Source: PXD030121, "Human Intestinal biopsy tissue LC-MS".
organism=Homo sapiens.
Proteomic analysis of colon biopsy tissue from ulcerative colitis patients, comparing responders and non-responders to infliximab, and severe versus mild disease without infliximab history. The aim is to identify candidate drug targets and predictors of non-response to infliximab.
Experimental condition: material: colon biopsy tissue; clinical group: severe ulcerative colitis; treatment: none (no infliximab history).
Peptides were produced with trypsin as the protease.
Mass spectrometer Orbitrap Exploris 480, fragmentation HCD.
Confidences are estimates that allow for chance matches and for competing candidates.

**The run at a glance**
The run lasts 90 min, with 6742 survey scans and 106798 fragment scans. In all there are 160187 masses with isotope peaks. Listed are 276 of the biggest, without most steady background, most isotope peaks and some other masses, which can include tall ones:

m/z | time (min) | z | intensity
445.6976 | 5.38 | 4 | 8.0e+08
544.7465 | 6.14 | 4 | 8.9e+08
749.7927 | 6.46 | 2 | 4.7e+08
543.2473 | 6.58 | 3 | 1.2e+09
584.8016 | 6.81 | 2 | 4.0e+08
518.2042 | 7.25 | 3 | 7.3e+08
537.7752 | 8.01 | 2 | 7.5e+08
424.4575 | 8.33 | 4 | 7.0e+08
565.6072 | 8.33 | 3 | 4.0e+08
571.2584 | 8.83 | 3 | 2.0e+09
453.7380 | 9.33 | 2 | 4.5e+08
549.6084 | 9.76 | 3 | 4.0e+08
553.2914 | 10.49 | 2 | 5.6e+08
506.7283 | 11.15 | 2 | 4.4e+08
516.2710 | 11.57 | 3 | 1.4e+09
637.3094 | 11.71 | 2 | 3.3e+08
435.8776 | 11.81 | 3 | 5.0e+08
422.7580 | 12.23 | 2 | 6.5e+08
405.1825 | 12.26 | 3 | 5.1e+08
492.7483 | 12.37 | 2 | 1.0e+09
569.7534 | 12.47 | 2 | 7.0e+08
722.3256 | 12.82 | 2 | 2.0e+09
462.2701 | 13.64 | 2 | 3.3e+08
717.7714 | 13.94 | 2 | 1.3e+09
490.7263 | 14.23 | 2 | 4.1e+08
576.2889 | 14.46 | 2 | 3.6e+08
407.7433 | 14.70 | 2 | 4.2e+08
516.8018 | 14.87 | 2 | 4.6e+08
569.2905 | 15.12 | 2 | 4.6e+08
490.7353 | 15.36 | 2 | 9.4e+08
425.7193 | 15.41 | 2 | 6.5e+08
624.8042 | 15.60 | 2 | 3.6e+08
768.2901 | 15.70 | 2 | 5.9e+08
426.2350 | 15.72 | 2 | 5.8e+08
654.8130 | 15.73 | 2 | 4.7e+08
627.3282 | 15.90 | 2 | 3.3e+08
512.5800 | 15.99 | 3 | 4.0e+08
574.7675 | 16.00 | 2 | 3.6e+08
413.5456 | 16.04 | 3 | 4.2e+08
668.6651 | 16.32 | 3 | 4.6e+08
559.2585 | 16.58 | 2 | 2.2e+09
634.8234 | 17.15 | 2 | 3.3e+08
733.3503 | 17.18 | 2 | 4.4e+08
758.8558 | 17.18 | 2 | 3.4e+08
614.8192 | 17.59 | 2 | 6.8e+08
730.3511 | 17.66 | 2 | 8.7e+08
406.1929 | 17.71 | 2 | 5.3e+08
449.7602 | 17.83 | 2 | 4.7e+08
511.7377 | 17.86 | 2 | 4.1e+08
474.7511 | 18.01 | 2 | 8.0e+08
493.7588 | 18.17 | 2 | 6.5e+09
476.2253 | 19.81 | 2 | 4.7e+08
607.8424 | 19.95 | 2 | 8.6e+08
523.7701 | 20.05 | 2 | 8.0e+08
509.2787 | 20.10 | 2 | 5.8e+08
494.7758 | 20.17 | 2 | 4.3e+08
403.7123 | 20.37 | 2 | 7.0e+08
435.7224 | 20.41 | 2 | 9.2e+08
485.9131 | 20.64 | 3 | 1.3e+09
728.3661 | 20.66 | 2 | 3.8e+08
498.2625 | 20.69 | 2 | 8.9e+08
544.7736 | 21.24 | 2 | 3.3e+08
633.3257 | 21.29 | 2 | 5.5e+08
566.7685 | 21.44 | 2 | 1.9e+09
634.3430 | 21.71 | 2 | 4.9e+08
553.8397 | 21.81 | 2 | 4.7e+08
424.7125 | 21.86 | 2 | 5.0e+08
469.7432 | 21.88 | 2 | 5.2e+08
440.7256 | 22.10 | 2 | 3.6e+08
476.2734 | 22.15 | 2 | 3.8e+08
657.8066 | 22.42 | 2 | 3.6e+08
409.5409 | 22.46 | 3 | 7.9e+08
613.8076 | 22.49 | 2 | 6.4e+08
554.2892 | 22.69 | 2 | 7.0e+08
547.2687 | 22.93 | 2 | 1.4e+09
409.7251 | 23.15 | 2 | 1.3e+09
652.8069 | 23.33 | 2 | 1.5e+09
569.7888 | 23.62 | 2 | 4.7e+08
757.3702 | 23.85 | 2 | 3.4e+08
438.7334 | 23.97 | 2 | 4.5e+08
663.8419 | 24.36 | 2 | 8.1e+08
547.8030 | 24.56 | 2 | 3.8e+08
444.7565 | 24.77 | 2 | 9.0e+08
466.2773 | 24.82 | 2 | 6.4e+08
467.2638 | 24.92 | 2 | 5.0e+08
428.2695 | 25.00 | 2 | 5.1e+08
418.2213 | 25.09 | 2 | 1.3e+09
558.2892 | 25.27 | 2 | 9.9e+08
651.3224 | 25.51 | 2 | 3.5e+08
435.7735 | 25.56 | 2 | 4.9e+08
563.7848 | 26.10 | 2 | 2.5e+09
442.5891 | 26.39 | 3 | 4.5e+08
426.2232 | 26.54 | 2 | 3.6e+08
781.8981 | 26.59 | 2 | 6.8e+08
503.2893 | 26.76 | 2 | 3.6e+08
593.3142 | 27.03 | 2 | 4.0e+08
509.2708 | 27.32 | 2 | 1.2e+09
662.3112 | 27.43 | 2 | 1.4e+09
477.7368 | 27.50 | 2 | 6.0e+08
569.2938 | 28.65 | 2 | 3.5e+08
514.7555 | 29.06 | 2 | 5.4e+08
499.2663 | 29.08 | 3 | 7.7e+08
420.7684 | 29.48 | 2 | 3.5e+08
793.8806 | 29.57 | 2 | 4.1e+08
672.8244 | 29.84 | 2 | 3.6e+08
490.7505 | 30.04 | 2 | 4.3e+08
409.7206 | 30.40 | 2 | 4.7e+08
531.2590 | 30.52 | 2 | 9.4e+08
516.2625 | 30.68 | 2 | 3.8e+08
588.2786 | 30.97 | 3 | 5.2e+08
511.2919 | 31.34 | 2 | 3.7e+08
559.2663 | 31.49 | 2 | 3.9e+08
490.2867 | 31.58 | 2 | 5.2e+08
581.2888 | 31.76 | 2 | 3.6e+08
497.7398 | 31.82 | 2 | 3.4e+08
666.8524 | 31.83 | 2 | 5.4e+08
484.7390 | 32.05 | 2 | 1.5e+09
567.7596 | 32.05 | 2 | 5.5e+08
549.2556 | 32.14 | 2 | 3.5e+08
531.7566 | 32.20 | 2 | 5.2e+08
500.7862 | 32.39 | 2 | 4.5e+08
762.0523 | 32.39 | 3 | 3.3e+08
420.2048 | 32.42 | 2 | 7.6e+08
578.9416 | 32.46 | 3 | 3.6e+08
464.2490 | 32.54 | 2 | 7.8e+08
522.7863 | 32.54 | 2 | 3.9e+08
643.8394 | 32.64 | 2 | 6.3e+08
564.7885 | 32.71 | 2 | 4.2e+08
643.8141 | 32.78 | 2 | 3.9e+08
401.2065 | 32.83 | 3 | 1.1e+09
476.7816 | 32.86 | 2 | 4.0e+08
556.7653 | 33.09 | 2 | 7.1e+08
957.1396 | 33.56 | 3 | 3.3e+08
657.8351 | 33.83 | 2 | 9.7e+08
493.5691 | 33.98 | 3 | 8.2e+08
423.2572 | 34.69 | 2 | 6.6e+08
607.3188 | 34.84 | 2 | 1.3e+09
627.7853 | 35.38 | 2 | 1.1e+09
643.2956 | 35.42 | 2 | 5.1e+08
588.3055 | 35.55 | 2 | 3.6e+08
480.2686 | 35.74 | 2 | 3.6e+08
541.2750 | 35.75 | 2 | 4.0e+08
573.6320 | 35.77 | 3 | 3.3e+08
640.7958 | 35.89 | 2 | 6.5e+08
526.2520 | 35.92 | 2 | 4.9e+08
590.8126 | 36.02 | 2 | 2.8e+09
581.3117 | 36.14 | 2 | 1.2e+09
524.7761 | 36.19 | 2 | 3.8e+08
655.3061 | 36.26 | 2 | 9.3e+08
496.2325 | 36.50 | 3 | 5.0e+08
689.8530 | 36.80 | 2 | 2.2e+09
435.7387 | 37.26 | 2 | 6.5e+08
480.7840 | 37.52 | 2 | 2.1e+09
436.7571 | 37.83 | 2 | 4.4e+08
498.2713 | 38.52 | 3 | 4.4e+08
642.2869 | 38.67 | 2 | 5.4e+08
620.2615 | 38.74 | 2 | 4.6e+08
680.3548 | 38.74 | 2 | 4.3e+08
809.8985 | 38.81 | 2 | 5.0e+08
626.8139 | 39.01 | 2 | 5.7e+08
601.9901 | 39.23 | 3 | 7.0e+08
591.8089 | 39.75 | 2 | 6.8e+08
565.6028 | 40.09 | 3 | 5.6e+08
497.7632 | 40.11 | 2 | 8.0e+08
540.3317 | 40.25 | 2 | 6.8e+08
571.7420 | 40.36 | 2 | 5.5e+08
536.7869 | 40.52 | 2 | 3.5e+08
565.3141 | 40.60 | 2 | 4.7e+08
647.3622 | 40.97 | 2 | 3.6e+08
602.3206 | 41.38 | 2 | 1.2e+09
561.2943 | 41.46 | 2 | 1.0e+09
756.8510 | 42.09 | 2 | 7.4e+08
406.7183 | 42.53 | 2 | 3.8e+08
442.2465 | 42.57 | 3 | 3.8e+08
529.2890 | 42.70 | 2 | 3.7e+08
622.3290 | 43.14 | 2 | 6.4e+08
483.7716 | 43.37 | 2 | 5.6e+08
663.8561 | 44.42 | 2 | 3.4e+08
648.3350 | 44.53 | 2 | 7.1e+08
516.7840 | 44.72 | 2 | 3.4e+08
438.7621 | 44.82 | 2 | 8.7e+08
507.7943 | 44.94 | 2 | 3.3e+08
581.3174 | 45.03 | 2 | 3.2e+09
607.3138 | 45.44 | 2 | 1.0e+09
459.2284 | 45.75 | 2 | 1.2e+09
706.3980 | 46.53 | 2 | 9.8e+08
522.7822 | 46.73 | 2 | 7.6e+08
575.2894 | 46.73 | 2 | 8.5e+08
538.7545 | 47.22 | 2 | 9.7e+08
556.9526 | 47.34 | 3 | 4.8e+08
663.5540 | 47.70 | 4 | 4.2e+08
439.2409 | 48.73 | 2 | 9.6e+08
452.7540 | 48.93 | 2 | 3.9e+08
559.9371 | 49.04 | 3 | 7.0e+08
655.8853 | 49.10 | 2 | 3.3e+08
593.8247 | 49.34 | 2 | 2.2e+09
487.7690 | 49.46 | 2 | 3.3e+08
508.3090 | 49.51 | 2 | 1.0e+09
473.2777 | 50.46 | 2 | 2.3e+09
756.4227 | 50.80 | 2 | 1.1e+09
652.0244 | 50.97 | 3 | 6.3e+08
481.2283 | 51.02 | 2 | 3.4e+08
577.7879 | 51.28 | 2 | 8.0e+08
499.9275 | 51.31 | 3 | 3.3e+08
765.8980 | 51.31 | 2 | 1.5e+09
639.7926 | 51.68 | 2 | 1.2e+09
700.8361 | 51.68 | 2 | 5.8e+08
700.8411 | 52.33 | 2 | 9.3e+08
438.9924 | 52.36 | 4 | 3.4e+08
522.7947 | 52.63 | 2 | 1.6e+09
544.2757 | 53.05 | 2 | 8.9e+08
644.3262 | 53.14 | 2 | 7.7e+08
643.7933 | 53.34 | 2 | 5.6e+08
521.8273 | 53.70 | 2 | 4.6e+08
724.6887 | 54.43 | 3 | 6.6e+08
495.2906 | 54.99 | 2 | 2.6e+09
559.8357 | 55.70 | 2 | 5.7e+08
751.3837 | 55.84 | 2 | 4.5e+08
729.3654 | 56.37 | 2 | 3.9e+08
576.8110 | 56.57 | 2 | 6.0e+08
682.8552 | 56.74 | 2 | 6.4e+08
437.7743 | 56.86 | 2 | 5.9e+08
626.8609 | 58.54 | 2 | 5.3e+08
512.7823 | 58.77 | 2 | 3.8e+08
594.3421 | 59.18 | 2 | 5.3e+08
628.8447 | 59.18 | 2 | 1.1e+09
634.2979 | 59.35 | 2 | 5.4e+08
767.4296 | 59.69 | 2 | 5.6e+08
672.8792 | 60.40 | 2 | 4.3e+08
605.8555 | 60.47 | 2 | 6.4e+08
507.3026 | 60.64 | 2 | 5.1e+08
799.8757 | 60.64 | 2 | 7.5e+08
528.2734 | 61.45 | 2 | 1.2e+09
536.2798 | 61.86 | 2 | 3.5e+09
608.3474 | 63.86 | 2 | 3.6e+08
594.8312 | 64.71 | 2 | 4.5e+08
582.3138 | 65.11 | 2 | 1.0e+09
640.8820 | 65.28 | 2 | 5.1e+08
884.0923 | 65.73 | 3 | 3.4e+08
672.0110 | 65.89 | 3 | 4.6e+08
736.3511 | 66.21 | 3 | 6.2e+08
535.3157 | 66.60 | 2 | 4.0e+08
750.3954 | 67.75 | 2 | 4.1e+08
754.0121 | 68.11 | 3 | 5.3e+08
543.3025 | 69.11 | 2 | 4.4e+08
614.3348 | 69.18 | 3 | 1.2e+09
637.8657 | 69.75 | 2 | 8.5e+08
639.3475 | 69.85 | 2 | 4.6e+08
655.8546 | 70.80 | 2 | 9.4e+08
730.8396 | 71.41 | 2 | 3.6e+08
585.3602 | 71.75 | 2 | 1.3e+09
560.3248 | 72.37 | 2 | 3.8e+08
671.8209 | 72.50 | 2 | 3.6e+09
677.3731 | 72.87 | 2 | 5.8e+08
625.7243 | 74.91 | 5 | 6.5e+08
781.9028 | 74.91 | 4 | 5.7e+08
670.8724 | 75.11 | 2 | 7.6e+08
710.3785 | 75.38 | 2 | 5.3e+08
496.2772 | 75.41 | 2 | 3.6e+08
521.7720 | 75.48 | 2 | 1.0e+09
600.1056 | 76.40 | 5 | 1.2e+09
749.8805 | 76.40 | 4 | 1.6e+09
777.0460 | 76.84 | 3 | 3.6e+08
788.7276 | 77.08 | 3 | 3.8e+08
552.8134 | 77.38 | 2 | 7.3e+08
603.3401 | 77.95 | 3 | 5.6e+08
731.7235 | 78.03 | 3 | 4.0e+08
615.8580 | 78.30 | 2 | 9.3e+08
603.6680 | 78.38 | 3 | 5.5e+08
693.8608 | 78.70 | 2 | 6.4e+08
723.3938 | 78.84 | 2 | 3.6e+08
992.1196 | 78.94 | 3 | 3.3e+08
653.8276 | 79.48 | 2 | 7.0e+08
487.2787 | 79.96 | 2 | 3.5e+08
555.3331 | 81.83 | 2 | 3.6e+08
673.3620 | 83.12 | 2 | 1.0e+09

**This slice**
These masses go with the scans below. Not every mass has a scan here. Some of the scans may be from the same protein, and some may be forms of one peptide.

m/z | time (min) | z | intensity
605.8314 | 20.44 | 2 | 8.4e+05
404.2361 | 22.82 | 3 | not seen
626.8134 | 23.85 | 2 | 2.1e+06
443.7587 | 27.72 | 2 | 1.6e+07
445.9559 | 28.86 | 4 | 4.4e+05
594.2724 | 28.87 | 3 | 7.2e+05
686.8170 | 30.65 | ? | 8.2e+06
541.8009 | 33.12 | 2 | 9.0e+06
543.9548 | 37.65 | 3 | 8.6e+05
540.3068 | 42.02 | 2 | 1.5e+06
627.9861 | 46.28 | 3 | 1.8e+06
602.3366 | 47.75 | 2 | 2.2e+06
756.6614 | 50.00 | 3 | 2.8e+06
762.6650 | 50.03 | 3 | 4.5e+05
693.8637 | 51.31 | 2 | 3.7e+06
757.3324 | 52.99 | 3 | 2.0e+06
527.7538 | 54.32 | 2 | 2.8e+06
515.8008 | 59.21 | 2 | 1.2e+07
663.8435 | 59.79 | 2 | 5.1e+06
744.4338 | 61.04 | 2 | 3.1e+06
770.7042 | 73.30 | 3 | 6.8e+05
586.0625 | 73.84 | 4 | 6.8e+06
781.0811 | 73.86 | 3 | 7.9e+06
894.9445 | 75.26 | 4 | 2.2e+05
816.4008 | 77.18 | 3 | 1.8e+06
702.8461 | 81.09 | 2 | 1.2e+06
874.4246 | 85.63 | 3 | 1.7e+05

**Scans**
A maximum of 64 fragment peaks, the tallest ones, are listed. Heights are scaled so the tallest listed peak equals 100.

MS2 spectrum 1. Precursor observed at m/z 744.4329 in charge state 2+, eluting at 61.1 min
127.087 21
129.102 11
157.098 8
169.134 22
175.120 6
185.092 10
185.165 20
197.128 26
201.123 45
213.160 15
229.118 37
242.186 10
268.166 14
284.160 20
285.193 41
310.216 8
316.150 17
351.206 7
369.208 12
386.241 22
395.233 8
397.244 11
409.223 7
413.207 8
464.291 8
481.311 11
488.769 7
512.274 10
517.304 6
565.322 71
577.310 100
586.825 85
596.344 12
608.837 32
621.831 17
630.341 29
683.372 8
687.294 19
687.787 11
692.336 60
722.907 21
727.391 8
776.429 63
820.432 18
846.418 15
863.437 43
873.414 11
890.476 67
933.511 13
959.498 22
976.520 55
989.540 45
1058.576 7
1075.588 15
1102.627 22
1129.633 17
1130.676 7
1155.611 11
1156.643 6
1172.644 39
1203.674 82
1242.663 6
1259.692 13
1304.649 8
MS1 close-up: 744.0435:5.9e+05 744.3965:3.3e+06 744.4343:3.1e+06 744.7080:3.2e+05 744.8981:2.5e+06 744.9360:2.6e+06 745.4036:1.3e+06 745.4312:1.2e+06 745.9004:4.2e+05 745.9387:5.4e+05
Marked peaks: 395.233: y3, 776.429: y7, 890.476: y8, 989.540: y9, 1102.627: y10, 1203.674: y11, 285.193: b2, 386.241: b3, 129.102: y1-H2O, 268.166: b2-NH3, 369.208: b3-NH3, 481.311: b4-H2O
Putative IDs:
1. LK(+43.01)TLVNPANVTFK | fairly confident
From: Acyl-protein thioesterase 1 (LYPLA1, O75608)

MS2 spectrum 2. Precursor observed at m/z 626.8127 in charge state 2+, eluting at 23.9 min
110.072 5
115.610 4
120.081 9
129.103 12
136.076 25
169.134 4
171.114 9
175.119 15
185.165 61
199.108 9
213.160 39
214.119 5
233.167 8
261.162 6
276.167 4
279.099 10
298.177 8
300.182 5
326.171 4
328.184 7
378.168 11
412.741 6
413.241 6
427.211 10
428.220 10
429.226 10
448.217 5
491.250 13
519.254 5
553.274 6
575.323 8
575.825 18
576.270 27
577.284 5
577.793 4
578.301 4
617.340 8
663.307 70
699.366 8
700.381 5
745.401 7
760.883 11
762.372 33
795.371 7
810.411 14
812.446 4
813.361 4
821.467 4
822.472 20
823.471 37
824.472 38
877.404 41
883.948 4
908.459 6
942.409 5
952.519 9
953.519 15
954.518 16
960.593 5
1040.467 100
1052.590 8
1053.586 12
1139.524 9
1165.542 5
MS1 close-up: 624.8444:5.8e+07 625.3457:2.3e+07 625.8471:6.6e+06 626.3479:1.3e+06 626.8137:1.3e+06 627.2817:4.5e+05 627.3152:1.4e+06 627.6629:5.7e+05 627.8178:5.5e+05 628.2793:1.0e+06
Marked peaks: 175.119: y1, 448.217: y4, 519.254: y5, 576.270: y6, 663.307: y7, 762.372: y8, 877.404: y9, 1040.467: y10, 213.160: b2, 491.250: b4, 185.165: a2, 279.099: int. YD, 378.168: int. VYD, 136.076: Imm-Y
Putative IDs:
1. IVYDVSGAASDR | confident
From: Coatomer subunit beta (COPB1, P53618)

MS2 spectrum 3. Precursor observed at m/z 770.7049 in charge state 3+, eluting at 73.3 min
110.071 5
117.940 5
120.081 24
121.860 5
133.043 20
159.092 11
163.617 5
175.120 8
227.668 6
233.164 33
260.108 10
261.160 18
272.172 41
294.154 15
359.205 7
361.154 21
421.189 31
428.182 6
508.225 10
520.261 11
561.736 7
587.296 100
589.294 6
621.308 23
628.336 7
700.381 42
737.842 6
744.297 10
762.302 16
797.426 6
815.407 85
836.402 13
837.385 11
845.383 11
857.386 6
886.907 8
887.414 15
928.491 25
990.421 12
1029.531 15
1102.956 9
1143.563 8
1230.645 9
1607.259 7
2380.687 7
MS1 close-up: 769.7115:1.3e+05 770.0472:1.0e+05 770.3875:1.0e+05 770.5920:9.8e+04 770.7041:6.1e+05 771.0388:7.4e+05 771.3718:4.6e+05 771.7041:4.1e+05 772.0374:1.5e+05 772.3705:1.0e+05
Marked peaks: 175.120: y1, 272.172: y2, 359.205: y3, 587.296: y5, 294.154: y5^2, 700.381: y6, 815.407: y7, 928.491: y8, 1029.531: y9, 1143.563: y10, 261.160: b2, 421.189: b3, 520.261: b4, 621.308: b5, 737.842: y13-NH3^2, 836.402: y15-H2O^2, 886.907: y16-H2O^2, 887.414: y16-NH3^2, 233.164: a2, 260.108: int. C(+57.02)V, 361.154: int. C(+57.02)VT, 120.081: Imm-F, 133.043: Imm-C(cam)
Putative IDs:
1. FIC(+57.02)VTPTTC(+57.02)SNTIDLPMSPR | confident
From: Signal transducer and activator of transcription 3 (STAT3, P40763)

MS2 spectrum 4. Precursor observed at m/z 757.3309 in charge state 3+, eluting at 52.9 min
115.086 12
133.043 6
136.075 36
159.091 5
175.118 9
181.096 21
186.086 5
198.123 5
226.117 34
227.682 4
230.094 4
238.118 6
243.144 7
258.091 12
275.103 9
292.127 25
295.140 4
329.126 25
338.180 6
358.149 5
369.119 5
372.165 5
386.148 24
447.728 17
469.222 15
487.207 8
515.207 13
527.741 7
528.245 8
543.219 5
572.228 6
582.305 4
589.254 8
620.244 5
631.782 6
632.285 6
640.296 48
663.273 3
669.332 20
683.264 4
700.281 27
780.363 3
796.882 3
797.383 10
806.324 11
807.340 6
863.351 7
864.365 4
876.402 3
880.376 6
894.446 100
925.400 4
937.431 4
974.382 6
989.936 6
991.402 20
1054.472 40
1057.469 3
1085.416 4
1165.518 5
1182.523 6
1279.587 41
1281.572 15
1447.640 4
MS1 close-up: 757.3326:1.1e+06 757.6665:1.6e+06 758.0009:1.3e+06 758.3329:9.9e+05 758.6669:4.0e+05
Marked peaks: 175.118: y1, 338.180: y2, 469.222: y3, 582.305: y4, 669.332: y5, 797.383: y6, 894.446: y7, 447.728: y7^2, 1054.472: y8, 527.741: y8^2, 1182.523: y9, 1279.587: y10, 640.296: y10^2, 989.936: y16^2, 292.127: b2, 620.244: b5, 806.324: b6, 863.351: b7, 991.402: b8, 780.363: y6-NH3, 1165.518: y9-NH3, 631.782: y10-NH3^2, 1447.640: y12-NH3, 275.103: b2-NH3, 974.382: b8-NH3, 186.086: int. GQ, 198.123: int. QP-CO, 226.117: int. QP, 230.094: int. PC(+57.02)-CO, 258.091: int. PC(+57.02), 329.126: int. PC(+57.02)A, 372.165: int. WGQ, 386.148: int. QPC(+57.02), 515.207: int. PC(+57.02)AW, 572.228: int. PC(+57.02)AWG, 700.281: int. PC(+57.02)AWGQ, 133.043: Imm-C(cam), 136.075: Imm-Y, 159.091: Imm-W, 528.245: y8^2+i, 632.285: y10-NH3^2+i
Putative IDs:
1. YQPC(+57.02)AWGQPQC(+57.02)PQSIMYR | confident
From: EMILIN-1 (EMILIN1, Q9Y6C2)

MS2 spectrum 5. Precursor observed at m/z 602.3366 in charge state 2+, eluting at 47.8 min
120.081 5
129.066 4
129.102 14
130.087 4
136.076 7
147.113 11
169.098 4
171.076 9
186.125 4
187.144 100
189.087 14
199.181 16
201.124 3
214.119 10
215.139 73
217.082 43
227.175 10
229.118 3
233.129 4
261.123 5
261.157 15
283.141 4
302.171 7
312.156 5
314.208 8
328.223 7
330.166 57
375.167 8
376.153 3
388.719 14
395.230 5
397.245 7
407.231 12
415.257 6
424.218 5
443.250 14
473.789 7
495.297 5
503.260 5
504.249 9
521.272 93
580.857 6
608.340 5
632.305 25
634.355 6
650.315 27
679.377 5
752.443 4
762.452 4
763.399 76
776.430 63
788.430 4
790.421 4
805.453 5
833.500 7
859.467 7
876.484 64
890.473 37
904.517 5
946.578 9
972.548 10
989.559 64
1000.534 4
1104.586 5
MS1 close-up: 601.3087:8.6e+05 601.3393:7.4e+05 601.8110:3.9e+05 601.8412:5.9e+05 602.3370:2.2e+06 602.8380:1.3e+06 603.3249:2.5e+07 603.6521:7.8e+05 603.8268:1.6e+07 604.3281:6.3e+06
Relative to scan 1, this peptide measures about 284.19 Da lighter. The peaks in common include that scan's y3, y7 and y8.
Marked peaks: 147.113: y1, 395.230: y3, 608.340: y5, 679.377: y6, 776.430: y7, 388.719: y7^2, 890.473: y8, 215.139: b2, 314.208: b3, 129.102: y1-H2O, 130.087: y1-NH3, 187.144: a2, 283.141: int. NPA, 120.081: Imm-F
Putative IDs:
1. TLVNPANVTFK | confident
From: Acyl-protein thioesterase 1 (LYPLA1, O75608)
Likely interfering peptide: TDLLLEPYNK, 2+, precursor 603.32. Ions: 217.082: b2, 261.157: y2, 330.166: b3, 424.218: y3, 443.250: b4, 521.272: y4, 650.315: y5, 763.399: y6, 876.484: y7

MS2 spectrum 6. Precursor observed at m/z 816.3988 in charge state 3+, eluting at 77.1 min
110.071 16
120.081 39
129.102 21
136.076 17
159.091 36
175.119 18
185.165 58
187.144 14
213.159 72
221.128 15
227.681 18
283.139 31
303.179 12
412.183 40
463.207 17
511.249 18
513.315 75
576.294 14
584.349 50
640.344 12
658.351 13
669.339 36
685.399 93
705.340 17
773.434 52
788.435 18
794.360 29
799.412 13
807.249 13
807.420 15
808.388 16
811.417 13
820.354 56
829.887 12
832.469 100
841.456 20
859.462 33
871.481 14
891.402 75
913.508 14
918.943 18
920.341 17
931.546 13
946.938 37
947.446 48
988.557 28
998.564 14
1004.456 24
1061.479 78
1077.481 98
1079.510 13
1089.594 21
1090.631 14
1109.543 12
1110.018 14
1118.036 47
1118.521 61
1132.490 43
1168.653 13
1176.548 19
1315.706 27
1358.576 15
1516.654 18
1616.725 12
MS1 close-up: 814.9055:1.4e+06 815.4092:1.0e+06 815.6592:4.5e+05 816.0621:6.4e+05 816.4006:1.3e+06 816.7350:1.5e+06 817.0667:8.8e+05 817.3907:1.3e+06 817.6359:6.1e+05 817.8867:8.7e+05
Marked peaks: 175.119: y1, 303.179: y3, 513.315: y5, 584.349: y6, 685.399: y7, 832.469: y8, 931.546: y9, 988.557: y10, 1089.594: y11, 1315.706: y13, 658.351: y13^2, 808.388: y15^2, 946.938: y18^2, 1004.456: y19^2, 1061.479: y20^2, 1118.036: y21^2, 213.159: b2, 1132.490: b10, 1358.576: b12, 1516.654: b14, 185.165: a2, 120.081: Imm-F, 136.076: Imm-Y, 947.446: y18^2+i
Putative IDs:
1. VLLNDGGYYDPETGVFTAPLAGR with a sodium ion in place of a proton (+21.982 Da); the site is not settled | fairly confident
From: EMILIN-1 (EMILIN1, Q9Y6C2)

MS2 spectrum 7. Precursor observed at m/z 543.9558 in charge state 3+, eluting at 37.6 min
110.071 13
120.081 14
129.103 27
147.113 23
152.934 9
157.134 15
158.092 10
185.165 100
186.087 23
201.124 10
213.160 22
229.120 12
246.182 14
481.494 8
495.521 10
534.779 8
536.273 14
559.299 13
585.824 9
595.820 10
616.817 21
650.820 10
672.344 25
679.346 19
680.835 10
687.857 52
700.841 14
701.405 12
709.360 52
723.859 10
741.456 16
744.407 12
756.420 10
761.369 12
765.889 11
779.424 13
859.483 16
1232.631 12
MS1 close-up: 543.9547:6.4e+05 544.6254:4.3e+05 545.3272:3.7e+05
Marked peaks: 147.113: y1, 246.182: y2, 701.405: y5, 559.299: y9^2, 1232.631: y10, 616.817: y10^2, 680.835: y11^2, 709.360: y12^2, 765.889: y13^2, 213.160: b2, 129.103: y1-H2O, 672.344: y11-NH3^2, 700.841: y12-NH3^2, 185.165: a2, 158.092: int. GQ-CO, 186.087: int. GQ, 110.071: Imm-H, 120.081: Imm-F
Putative IDs:
1. VIGQDSSEIHFK(+43.01)VK | fairly confident
From: Small ubiquitin-related modifier 1 (SUMO1, P63165) (or a close relative)

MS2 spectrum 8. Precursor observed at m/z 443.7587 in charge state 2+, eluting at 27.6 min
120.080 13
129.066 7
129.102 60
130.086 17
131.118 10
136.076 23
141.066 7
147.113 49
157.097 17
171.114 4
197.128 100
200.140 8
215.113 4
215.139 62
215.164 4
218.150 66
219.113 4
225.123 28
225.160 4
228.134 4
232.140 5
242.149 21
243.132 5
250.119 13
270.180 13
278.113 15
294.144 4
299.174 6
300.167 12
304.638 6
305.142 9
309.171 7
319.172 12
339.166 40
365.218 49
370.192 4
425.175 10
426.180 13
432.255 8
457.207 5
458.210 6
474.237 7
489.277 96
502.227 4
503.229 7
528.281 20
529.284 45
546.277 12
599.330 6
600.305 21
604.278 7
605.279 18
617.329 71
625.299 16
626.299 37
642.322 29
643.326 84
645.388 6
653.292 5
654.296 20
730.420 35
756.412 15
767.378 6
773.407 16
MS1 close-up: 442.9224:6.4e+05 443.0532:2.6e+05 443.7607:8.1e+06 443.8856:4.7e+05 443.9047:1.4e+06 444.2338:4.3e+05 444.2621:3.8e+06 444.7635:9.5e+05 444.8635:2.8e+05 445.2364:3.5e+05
Marked peaks: 232.140: y2, 319.172: y3, 432.255: y4, 489.277: y5, 309.171: y6^2, 730.420: y7, 157.097: b2, 270.180: b3, 215.113: y2-NH3, 599.330: y6-H2O, 600.305: y6-NH3, 300.167: y6-H2O^2, 129.102: a2, 299.174: int. LQG
Putative IDs:
1. GVLQGLSGR | confident
From: EMILIN-1 (EMILIN1, Q9Y6C2)

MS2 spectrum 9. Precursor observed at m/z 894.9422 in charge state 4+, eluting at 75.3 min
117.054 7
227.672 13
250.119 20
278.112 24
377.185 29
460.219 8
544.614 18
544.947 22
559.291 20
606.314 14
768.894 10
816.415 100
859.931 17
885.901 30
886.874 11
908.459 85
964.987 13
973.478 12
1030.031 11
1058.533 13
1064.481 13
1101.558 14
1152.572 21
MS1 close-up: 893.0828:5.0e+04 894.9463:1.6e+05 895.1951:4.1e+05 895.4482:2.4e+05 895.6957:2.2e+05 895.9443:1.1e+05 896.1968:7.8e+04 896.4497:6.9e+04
Marked peaks: 816.415: y14^2, 544.614: y14^3, 859.931: y15^2, 908.459: y16^2, 1101.558: y20^2, 278.112: b2, 377.185: b3, 1064.481: b9, 460.219: b4-H2O, 559.291: b5-H2O, 250.119: a2, 544.947: y14^3+i
Putative IDs:
1. NYVTVMQNNPLTSGLEPSPPQC(+57.02)DYIRPSLTGK | tentative
From: SH2/SH3 adapter protein NCK1 (NCK1, P16333), if the peptide is right

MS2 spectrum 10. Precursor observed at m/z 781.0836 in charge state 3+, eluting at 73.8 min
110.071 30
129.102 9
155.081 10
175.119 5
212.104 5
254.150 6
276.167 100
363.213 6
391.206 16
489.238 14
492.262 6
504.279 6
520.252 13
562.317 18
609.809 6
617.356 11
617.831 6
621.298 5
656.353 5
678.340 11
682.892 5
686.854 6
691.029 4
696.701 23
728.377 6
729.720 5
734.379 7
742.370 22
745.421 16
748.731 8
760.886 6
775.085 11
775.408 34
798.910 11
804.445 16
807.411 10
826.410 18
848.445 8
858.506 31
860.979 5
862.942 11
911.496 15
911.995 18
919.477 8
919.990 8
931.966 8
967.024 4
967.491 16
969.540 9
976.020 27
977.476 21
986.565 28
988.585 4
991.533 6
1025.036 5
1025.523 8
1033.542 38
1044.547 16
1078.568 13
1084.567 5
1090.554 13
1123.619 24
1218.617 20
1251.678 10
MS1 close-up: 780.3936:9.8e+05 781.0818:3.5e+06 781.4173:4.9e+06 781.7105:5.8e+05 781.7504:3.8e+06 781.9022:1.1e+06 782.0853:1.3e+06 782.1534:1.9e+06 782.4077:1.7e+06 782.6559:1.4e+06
Marked peaks: 175.119: y1, 276.167: y2, 504.279: y4, 617.356: y5, 745.421: y6, 858.506: y7, 986.565: y8, 1123.619: y9, 562.317: y9^2, 1251.678: y10, 682.892: y11^2, 860.979: y14^2, 911.496: y15^2, 1044.547: y17^2, 696.701: y17^3, 729.720: y18^3, 748.731: y19^3, 155.081: b2, 254.150: b3, 391.206: b4, 520.252: b5, 621.298: b6, 734.379: b7, 977.476: b9, 489.238: b9^2, 1090.554: b10, 1218.617: b11, 609.809: b11^2, 678.340: b12^2, 742.370: b13^2, 798.910: b14^2, 862.942: b15^2, 919.477: b16^2, 976.020: b17^2, 1033.542: b18^2, 969.540: y8-NH3, 617.831: y10-NH3^2, 967.024: b17-H2O^2, 1025.036: b18-NH3^2, 363.213: a4, 775.085: p-H2O^3, 775.408: p-NH3^3, 110.071: Imm-H, 911.995: y15^2+i
Putative IDs:
1. PGVHETLNEIQHQLQLLDTR | confident
From: EMILIN-1 (EMILIN1, Q9Y6C2)

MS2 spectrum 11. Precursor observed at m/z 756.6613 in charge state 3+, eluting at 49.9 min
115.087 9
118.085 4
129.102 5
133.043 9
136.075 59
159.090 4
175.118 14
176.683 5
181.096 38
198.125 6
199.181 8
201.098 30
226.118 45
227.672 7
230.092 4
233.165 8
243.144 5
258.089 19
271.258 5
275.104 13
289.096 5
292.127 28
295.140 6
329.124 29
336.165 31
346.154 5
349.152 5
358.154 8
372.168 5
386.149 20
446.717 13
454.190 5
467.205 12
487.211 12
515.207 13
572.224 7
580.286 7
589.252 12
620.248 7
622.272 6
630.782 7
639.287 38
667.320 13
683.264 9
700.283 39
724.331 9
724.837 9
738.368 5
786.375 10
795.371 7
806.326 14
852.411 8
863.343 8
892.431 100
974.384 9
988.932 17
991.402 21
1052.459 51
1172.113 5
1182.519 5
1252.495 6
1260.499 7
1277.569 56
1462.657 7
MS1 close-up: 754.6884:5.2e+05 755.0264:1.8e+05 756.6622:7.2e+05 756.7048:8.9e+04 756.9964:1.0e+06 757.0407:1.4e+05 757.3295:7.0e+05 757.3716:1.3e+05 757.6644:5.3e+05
Marked peaks: no ion series assigned
Putative IDs: no reliable match

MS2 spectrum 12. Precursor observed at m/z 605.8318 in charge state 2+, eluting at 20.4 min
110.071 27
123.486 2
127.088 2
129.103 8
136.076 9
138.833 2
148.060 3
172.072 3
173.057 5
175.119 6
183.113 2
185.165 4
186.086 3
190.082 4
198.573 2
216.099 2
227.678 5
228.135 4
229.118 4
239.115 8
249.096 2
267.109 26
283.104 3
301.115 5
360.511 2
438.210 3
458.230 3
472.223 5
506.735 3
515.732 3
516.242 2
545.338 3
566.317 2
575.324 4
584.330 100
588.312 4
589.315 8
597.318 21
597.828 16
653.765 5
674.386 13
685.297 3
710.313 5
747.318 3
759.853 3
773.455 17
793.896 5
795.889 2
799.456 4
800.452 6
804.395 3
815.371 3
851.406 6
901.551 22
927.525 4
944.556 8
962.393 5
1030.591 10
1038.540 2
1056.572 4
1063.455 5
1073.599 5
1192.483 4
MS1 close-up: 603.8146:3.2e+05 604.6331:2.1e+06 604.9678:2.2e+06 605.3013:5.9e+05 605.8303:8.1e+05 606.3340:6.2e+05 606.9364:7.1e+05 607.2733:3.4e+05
Marked peaks: 175.119: y1, 545.338: y5, 674.386: y6, 773.455: y7, 944.556: y8, 1073.599: y9, 267.109: b2, 438.210: b3, 927.525: y8-NH3, 1056.572: y9-NH3, 249.096: b2-H2O, 239.115: a2, 597.318: p-NH3^2, 110.071: Imm-H
Putative IDs:
1. HEK(+43.01)VEAVLSR | fairly confident
From: EMILIN-1 (EMILIN1, Q9Y6C2)

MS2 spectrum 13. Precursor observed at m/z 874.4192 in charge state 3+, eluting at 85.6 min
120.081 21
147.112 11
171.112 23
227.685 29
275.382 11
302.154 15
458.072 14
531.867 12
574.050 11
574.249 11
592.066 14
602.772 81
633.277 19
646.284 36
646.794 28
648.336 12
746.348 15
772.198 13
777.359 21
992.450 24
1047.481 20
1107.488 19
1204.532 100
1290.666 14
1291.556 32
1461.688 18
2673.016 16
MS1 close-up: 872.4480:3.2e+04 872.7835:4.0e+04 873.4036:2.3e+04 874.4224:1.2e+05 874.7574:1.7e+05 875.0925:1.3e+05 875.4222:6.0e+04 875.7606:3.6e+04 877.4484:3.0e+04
Marked peaks: 147.112: y1, 777.359: y7, 992.450: y9, 1107.488: y10, 1204.532: y11, 602.772: y11^2, 1291.556: y12, 646.284: y12^2, 1461.688: y14, 171.112: b2, 302.154: b3, 1047.481: b9, 746.348: int. PSWFDI, 120.081: Imm-F
Putative IDs:
1. VAMPSWFDIIGLSPDSQEDESGIK | fairly confident
From: Acyl-protein thioesterase 1 (LYPLA1, O75608)

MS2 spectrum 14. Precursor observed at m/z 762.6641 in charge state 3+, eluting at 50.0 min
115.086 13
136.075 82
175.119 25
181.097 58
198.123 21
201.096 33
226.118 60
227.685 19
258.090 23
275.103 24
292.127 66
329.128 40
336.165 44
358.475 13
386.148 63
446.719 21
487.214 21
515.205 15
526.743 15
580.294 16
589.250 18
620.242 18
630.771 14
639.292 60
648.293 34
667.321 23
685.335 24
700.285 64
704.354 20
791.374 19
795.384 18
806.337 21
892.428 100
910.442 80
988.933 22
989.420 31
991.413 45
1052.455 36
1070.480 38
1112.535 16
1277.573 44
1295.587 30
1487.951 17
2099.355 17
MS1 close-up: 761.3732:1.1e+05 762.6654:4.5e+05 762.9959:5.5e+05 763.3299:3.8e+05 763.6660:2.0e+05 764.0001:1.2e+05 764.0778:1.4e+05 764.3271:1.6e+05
Compared with scan 4, the neutral mass is about 16.00 Da heavier. Recurring here: that scan's b2, b5, b6, b8 and y1. Shifted by that mass, divided by the ion's charge: that scan's y5 to 685.335, y7 to 910.442, y8 to 1070.480, y10 to 1295.587, y10^2 to 648.293.
Marked peaks: 175.119: y1, 685.335: y5, 910.442: y7, 1070.480: y8, 1295.587: y10, 648.293: y10^2, 292.127: b2, 620.242: b5, 806.337: b6, 991.413: b8, 580.294: y4-H2O, 667.321: y5-H2O, 795.384: y6-H2O, 892.428: y7-H2O, 446.719: y7-H2O^2, 1052.455: y8-H2O, 526.743: y8-H2O^2, 1277.573: y10-H2O, 639.292: y10-H2O^2, 988.933: y16-H2O^2, 989.420: y16-NH3^2, 275.103: b2-NH3, 198.123: int. QP-CO, 226.118: int. QP, 258.090: int. PC(+57.02), 329.128: int. PC(+57.02)A, 386.148: int. QPC(+57.02), 515.205: int. PC(+57.02)AW, 700.285: int. PC(+57.02)AWGQ, 136.075: Imm-Y
Putative IDs:
1. YQPC(+57.02)AWGQPQC(+57.02)PQSIM(+15.99)YR | fairly confident
From: EMILIN-1 (EMILIN1, Q9Y6C2)

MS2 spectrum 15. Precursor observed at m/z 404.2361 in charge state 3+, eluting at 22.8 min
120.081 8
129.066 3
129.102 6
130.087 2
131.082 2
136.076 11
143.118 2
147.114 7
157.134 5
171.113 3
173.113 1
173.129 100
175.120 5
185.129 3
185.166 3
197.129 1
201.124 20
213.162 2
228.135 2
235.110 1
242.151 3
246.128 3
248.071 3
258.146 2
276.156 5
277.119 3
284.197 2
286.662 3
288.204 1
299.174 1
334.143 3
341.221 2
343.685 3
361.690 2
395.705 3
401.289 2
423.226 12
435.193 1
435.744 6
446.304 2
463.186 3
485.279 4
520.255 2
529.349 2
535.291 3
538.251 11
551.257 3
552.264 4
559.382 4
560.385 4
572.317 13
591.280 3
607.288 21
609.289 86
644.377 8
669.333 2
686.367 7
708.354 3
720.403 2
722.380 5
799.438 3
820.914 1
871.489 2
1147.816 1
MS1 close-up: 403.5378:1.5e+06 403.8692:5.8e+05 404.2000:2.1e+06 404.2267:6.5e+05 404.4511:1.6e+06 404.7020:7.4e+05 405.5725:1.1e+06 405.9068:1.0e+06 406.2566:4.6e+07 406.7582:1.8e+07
Marked peaks: 147.114: y1, 572.317: y5, 286.662: y5^2, 686.367: y6, 343.685: y6^2, 799.438: y7, 435.744: y8^2, 485.279: y9^2, 129.066: b2, 242.151: b3, 341.221: b4, 129.102: y1-H2O, 130.087: y1-NH3, 669.333: y6-NH3
Putative IDs:
1. GALVAINPGDRK | fairly confident
From: Thiopurine S-methyltransferase (TPMT, P51580)

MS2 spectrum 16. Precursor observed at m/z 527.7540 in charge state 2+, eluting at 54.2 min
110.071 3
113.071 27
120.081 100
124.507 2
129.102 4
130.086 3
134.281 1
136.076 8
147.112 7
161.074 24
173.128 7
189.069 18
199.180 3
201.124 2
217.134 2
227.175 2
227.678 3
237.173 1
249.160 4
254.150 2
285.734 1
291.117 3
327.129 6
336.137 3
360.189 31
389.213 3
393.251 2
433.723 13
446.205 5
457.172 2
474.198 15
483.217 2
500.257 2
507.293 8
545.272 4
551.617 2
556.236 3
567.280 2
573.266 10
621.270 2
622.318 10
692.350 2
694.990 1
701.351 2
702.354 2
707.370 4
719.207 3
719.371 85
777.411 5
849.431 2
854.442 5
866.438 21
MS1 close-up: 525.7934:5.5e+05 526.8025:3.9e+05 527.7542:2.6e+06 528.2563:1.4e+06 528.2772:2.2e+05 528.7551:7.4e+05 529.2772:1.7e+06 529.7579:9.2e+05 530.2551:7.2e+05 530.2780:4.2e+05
Marked peaks: 147.112: y1, 393.251: y3, 507.293: y4, 254.150: y4^2, 622.318: y5, 719.371: y6, 360.189: y6^2, 866.438: y7, 433.723: y7^2, 189.069: b2, 336.137: b3, 129.102: y1-H2O, 130.086: y1-NH3, 161.074: a2, 327.129: int. PDN, 474.198: int. FPDN, 573.266: int. PDNFV, 120.081: Imm-F
Putative IDs:
1. GMFPDNFVK | confident
From: CD2-associated protein (CD2AP, Q9Y5K6)

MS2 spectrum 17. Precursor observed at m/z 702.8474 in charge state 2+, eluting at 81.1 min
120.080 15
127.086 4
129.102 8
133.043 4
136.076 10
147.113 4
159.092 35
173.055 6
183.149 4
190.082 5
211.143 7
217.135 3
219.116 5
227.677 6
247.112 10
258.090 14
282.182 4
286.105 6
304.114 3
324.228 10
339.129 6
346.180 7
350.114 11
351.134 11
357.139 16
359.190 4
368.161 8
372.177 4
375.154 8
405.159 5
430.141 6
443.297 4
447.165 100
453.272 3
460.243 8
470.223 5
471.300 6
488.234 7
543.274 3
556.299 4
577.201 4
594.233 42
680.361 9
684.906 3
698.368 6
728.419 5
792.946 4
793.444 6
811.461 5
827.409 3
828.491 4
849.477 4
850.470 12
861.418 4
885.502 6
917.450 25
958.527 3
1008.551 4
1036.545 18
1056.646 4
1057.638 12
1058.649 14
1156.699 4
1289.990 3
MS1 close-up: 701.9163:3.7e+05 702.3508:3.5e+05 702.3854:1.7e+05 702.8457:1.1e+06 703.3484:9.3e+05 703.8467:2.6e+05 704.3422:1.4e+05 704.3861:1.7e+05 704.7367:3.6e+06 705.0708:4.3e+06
Marked peaks: 190.082: y2, 350.114: y3, 447.165: y4, 594.233: y5, 917.450: y8, 304.114: b3, 375.154: b4, 488.234: b5, 698.368: b7, 811.461: b8, 958.527: b9, 173.055: y2-NH3, 430.141: y4-NH3, 577.201: y5-NH3, 286.105: b3-H2O, 357.139: b4-H2O, 470.223: b5-H2O, 680.361: b7-H2O, 793.444: b8-H2O, 460.243: a5, 183.149: int. LP-CO, 211.143: int. LP, 258.090: int. PC(+57.02), 282.182: int. ALP, 324.228: int. LPL, 359.190: int. SSAL, 405.159: int. FPC(+57.02), 120.080: Imm-F, 133.043: Imm-C(cam)
Putative IDs:
1. ESSALPLLFPC(+57.02)GN | confident
From: Uroporphyrinogen-III synthase (Mgu, P10746)

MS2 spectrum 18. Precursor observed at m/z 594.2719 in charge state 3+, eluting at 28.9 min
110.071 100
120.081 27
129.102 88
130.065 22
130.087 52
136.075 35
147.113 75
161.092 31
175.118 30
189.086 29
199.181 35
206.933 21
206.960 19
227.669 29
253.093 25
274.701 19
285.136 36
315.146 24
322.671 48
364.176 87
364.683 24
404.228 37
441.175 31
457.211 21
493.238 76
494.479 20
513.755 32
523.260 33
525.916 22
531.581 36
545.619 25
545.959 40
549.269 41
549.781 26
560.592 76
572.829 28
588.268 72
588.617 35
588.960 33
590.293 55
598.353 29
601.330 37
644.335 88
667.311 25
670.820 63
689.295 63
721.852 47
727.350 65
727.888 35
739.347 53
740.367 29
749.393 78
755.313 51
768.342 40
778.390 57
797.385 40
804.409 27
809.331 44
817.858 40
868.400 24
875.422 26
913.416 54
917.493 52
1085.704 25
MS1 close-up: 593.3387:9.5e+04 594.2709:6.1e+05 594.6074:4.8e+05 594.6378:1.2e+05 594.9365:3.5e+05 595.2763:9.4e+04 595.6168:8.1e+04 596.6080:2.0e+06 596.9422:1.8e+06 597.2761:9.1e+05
Marked peaks: 147.113: y1, 404.228: y3, 590.293: y5, 727.350: y6, 364.176: y6^2, 913.416: y8, 457.211: y8^2, 513.755: y9^2, 549.269: y10^2, 670.820: y12^2, 739.347: y13^2, 493.238: y13^3, 531.581: y14^3, 560.592: y15^3, 189.086: b2, 441.175: b4, 755.313: b7, 868.400: b8, 689.295: b13^2, 817.858: b15^2, 129.102: y1-H2O, 130.087: y1-NH3, 161.092: a2, 588.268: p-H2O^3, 253.093: int. DH, 315.146: int. GWA, 110.071: Imm-H
Putative IDs:
1. TSDHGWALGEHGEWAK | confident
From: Iduronate 2-sulfatase (IDS, P22304)

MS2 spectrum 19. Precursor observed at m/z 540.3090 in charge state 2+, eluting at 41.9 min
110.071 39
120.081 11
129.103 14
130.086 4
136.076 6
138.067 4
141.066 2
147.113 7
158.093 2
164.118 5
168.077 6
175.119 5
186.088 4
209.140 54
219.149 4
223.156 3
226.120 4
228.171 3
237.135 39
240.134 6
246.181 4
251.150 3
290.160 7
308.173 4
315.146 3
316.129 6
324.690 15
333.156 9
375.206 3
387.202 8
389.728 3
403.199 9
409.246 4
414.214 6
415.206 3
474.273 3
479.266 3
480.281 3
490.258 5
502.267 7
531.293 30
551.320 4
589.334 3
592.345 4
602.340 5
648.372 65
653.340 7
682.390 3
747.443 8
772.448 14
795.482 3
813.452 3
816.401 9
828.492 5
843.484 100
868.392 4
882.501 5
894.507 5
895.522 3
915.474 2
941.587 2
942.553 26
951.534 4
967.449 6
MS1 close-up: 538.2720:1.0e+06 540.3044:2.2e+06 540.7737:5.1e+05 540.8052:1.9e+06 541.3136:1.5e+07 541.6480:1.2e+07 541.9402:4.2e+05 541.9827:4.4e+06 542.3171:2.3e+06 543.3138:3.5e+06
Marked peaks: 175.119: y1, 602.340: y5, 772.448: y7, 843.484: y8, 942.553: y9, 237.135: b2, 308.173: b3, 158.093: y1-NH3, 290.160: b3-H2O, 209.140: a2, 315.146: int. WAG, 110.071: Imm-H
Putative IDs:
1. HVAGLWAGLR | confident
From: EMILIN-1 (EMILIN1, Q9Y6C2)
Likely interfering peptide: QGFVPAAYVK, 2+, precursor 540.29. Ions: 147.113: y1, 186.088: b2, 246.181: y2, 333.156: b3, 409.246: y3, 480.281: y4, 551.320: y5, 648.372: y6, 747.443: y7, 894.507: y8, 951.534: y9

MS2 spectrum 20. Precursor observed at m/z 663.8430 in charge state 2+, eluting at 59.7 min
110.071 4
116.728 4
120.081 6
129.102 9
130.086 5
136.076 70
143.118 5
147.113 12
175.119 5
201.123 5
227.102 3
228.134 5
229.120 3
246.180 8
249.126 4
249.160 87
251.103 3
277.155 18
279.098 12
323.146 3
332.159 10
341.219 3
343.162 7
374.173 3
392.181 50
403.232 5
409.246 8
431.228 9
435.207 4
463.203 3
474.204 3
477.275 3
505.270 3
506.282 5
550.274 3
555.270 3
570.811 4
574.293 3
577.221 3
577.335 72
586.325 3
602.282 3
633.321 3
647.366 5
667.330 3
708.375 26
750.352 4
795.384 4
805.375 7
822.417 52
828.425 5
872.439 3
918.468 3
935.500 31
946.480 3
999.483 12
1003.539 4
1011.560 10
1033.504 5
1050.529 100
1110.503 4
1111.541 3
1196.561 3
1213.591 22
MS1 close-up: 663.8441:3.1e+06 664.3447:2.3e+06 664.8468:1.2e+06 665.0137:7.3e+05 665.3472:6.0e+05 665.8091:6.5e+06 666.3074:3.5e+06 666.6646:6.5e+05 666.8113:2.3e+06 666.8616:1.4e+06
Marked peaks: 147.113: y1, 246.180: y2, 409.246: y3, 577.335: y5, 708.375: y6, 822.417: y7, 935.500: y8, 1050.529: y9, 1213.591: y10, 277.155: b2, 392.181: b3, 505.270: b4, 750.352: b6, 129.102: y1-H2O, 130.086: y1-NH3, 918.468: y8-NH3, 1033.504: y9-NH3, 1196.561: y10-NH3, 374.173: b3-H2O, 602.282: b5-NH3, 249.160: a2, 201.123: int. DL-CO, 228.134: int. LN, 229.120: int. DL, 251.103: int. YD-CO, 279.098: int. YD, 332.159: int. PAY, 343.162: int. DLN, 431.228: int. PAYV, 463.203: int. MPAY, 474.204: int. DLNM, 136.076: Imm-Y
Putative IDs:
1. LYDLNMPAYVK | confident
From: SH2/SH3 adapter protein NCK1 (NCK1, P16333)

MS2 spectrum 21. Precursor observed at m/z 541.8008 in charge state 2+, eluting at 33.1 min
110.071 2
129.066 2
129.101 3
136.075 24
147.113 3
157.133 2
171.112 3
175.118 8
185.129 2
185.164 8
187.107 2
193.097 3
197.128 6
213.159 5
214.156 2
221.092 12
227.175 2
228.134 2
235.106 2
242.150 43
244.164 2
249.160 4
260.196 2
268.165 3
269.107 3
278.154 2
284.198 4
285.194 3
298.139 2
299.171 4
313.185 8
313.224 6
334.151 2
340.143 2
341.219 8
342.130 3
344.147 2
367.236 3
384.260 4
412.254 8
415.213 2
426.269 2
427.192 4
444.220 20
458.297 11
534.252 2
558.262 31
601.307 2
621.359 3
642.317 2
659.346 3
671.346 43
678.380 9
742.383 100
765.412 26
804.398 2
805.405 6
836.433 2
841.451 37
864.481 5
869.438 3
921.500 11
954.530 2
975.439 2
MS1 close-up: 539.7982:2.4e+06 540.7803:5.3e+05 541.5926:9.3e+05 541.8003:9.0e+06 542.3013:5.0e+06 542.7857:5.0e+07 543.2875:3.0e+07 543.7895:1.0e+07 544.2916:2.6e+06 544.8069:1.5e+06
Compared with scan 15, the neutral mass is about 128.10 Da lighter. Shared peaks include scan 15's b2, b3 and b4. Moved by the same mass: that scan's y5 to 444.220 (y4 here), y6 to 558.262 (y5 here), y7 to 671.346 (y6 here).
Marked peaks: 175.118: y1, 444.220: y4, 558.262: y5, 671.346: y6, 742.383: y7, 841.451: y8, 954.530: y9, 129.066: b2, 242.150: b3, 341.219: b4, 412.254: b5, 427.192: y4-NH3, 214.156: a3, 313.224: a4, 384.260: a5, 157.133: int. AL-CO, 171.112: int. VA, 185.129: int. AL, 185.164: int. LV-CO, 213.159: int. LV, 228.134: int. IN, 284.198: int. ALV, 299.171: int. AIN
Putative IDs:
1. GALVAINPGDR | confident
From: Thiopurine S-methyltransferase (TPMT, P51580)
Likely interfering peptide: YGVSGYPTLK, 2+, precursor 542.79. Ions: 147.113: y1, 221.092: b2, 260.196: y2, 458.297: y4, 621.359: y5, 678.380: y6, 765.412: y7, 864.481: y8, 921.500: y9

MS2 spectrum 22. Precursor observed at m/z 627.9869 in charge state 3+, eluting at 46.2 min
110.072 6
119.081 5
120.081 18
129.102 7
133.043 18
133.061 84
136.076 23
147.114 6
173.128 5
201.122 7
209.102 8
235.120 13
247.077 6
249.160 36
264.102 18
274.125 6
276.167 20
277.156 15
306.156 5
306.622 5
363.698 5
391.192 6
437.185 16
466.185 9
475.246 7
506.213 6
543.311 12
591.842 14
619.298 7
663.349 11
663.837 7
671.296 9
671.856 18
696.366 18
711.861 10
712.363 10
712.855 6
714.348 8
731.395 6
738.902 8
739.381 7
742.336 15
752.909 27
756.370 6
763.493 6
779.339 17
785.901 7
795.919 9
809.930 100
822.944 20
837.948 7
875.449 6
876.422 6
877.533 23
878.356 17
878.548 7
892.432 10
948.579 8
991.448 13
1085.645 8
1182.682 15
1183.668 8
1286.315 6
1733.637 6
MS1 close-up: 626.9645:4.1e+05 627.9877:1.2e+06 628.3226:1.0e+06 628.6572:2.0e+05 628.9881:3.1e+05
Marked peaks: 133.061: y1, 264.102: y2, 277.156: b2, 437.185: b3, 671.296: b5, 742.336: b6, 696.366: b12^2, 752.909: b13^2, 809.930: b14^2, 875.449: b15^2, 247.077: y2-NH3, 249.160: a2, 173.128: int. VT-CO, 201.122: int. VT, 209.102: int. HA, 235.120: int. PH, 306.156: int. PHA, 466.185: int. C(+57.02)PHA, 110.072: Imm-H, 133.043: Imm-C(cam), 136.076: Imm-Y
Putative IDs:
1. YIC(+57.02)PHAPVRPVTLNMN | confident
From: Acyl-protein thioesterase 1 (LYPLA1, O75608)

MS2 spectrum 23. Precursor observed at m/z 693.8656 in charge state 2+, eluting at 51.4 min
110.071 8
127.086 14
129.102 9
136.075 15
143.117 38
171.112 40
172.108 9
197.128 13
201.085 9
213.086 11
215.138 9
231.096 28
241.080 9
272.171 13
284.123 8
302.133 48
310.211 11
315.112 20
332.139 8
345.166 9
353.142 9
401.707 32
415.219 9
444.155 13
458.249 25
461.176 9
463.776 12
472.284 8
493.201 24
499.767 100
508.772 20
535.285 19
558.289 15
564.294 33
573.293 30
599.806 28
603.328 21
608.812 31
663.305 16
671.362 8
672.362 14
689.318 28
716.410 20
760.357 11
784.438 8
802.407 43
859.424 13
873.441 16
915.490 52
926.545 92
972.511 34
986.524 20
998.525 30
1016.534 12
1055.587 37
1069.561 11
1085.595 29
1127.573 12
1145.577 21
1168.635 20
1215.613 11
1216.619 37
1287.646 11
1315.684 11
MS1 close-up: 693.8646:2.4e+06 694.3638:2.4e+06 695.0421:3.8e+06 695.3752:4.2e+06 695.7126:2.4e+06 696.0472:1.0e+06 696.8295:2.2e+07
Marked peaks: 272.171: y2, 472.284: y4, 603.328: y5, 716.410: y6, 926.545: y8, 463.776: y8^2, 1055.587: y9, 1215.613: y10, 332.139: b2, 461.176: b3, 558.289: b9^2, 599.806: y10-NH3^2, 315.112: b2-NH3, 444.155: b3-NH3
Putative IDs:
1. K(+43.01)C(+57.02)EPIIMTVPR | fairly confident
From: Coronin-1C (CORO1C, Q9ULV4) (or a close relative)

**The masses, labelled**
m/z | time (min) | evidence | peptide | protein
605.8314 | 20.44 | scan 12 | HEK(+43.01)VEAVLSR | EMILIN1
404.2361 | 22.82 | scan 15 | GALVAINPGDRK | TPMT
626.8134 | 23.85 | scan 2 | IVYDVSGAASDR | COPB1
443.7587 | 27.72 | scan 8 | GVLQGLSGR | EMILIN1
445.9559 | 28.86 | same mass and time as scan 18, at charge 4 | TSDHGWALGEHGEWAK | IDS
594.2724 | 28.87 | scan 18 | TSDHGWALGEHGEWAK | IDS
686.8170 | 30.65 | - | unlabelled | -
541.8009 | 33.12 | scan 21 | GALVAINPGDR | TPMT
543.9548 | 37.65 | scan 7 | VIGQDSSEIHFK(+43.01)VK | SUMO1 (or a close relative)
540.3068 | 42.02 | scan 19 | HVAGLWAGLR | EMILIN1
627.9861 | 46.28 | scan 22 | YIC(+57.02)PHAPVRPVTLNMN | LYPLA1
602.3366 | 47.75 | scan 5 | TLVNPANVTFK | LYPLA1
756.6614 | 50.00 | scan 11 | unlabelled | -
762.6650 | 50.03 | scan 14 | YQPC(+57.02)AWGQPQC(+57.02)PQSIM(+15.99)YR | EMILIN1
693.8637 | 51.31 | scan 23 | K(+43.01)C(+57.02)EPIIMTVPR | CORO1C (or a close relative)
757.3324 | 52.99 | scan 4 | YQPC(+57.02)AWGQPQC(+57.02)PQSIMYR | EMILIN1
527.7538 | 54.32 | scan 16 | GMFPDNFVK | CD2AP
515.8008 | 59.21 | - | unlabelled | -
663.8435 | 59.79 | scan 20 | LYDLNMPAYVK | NCK1
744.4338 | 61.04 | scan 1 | LK(+43.01)TLVNPANVTFK | LYPLA1
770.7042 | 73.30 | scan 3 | FIC(+57.02)VTPTTC(+57.02)SNTIDLPMSPR | STAT3
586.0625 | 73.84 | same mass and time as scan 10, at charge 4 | PGVHETLNEIQHQLQLLDTR | EMILIN1
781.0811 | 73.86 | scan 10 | PGVHETLNEIQHQLQLLDTR | EMILIN1
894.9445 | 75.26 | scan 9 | NYVTVMQNNPLTSGLEPSPPQC(+57.02)DYIRPSLTGK (uncertain) | NCK1, if the peptide is right
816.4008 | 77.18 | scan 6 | VLLNDGGYYDPETGVFTAPLAGR plus a sodium ion in place of a proton (+21.982 Da), site not determined | EMILIN1
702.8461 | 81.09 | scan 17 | ESSALPLLFPC(+57.02)GN | Mgu
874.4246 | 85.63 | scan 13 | VAMPSWFDIIGLSPDSQEDESGIK | LYPLA1

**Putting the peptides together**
- Scans 1, 5, 13 and 22: 4 peptides of Acyl-protein thioesterase 1 (LYPLA1, O75608). These scans cover residues 51-90 and 189-201 of its 230 residues.
- Scans 4, 6, 8, 10, 12, 14 and 19: 6 peptides of EMILIN-1 (EMILIN1, Q9Y6C2). These scans cover residues 82-99, 197-205, 231-250, 754-763, 892-914 and 926-935 of its 1016 residues.
- Scans 15 and 21: 2 peptides of Thiopurine S-methyltransferase (TPMT, P51580). These scans cover residues 153-164 of its 245 residues.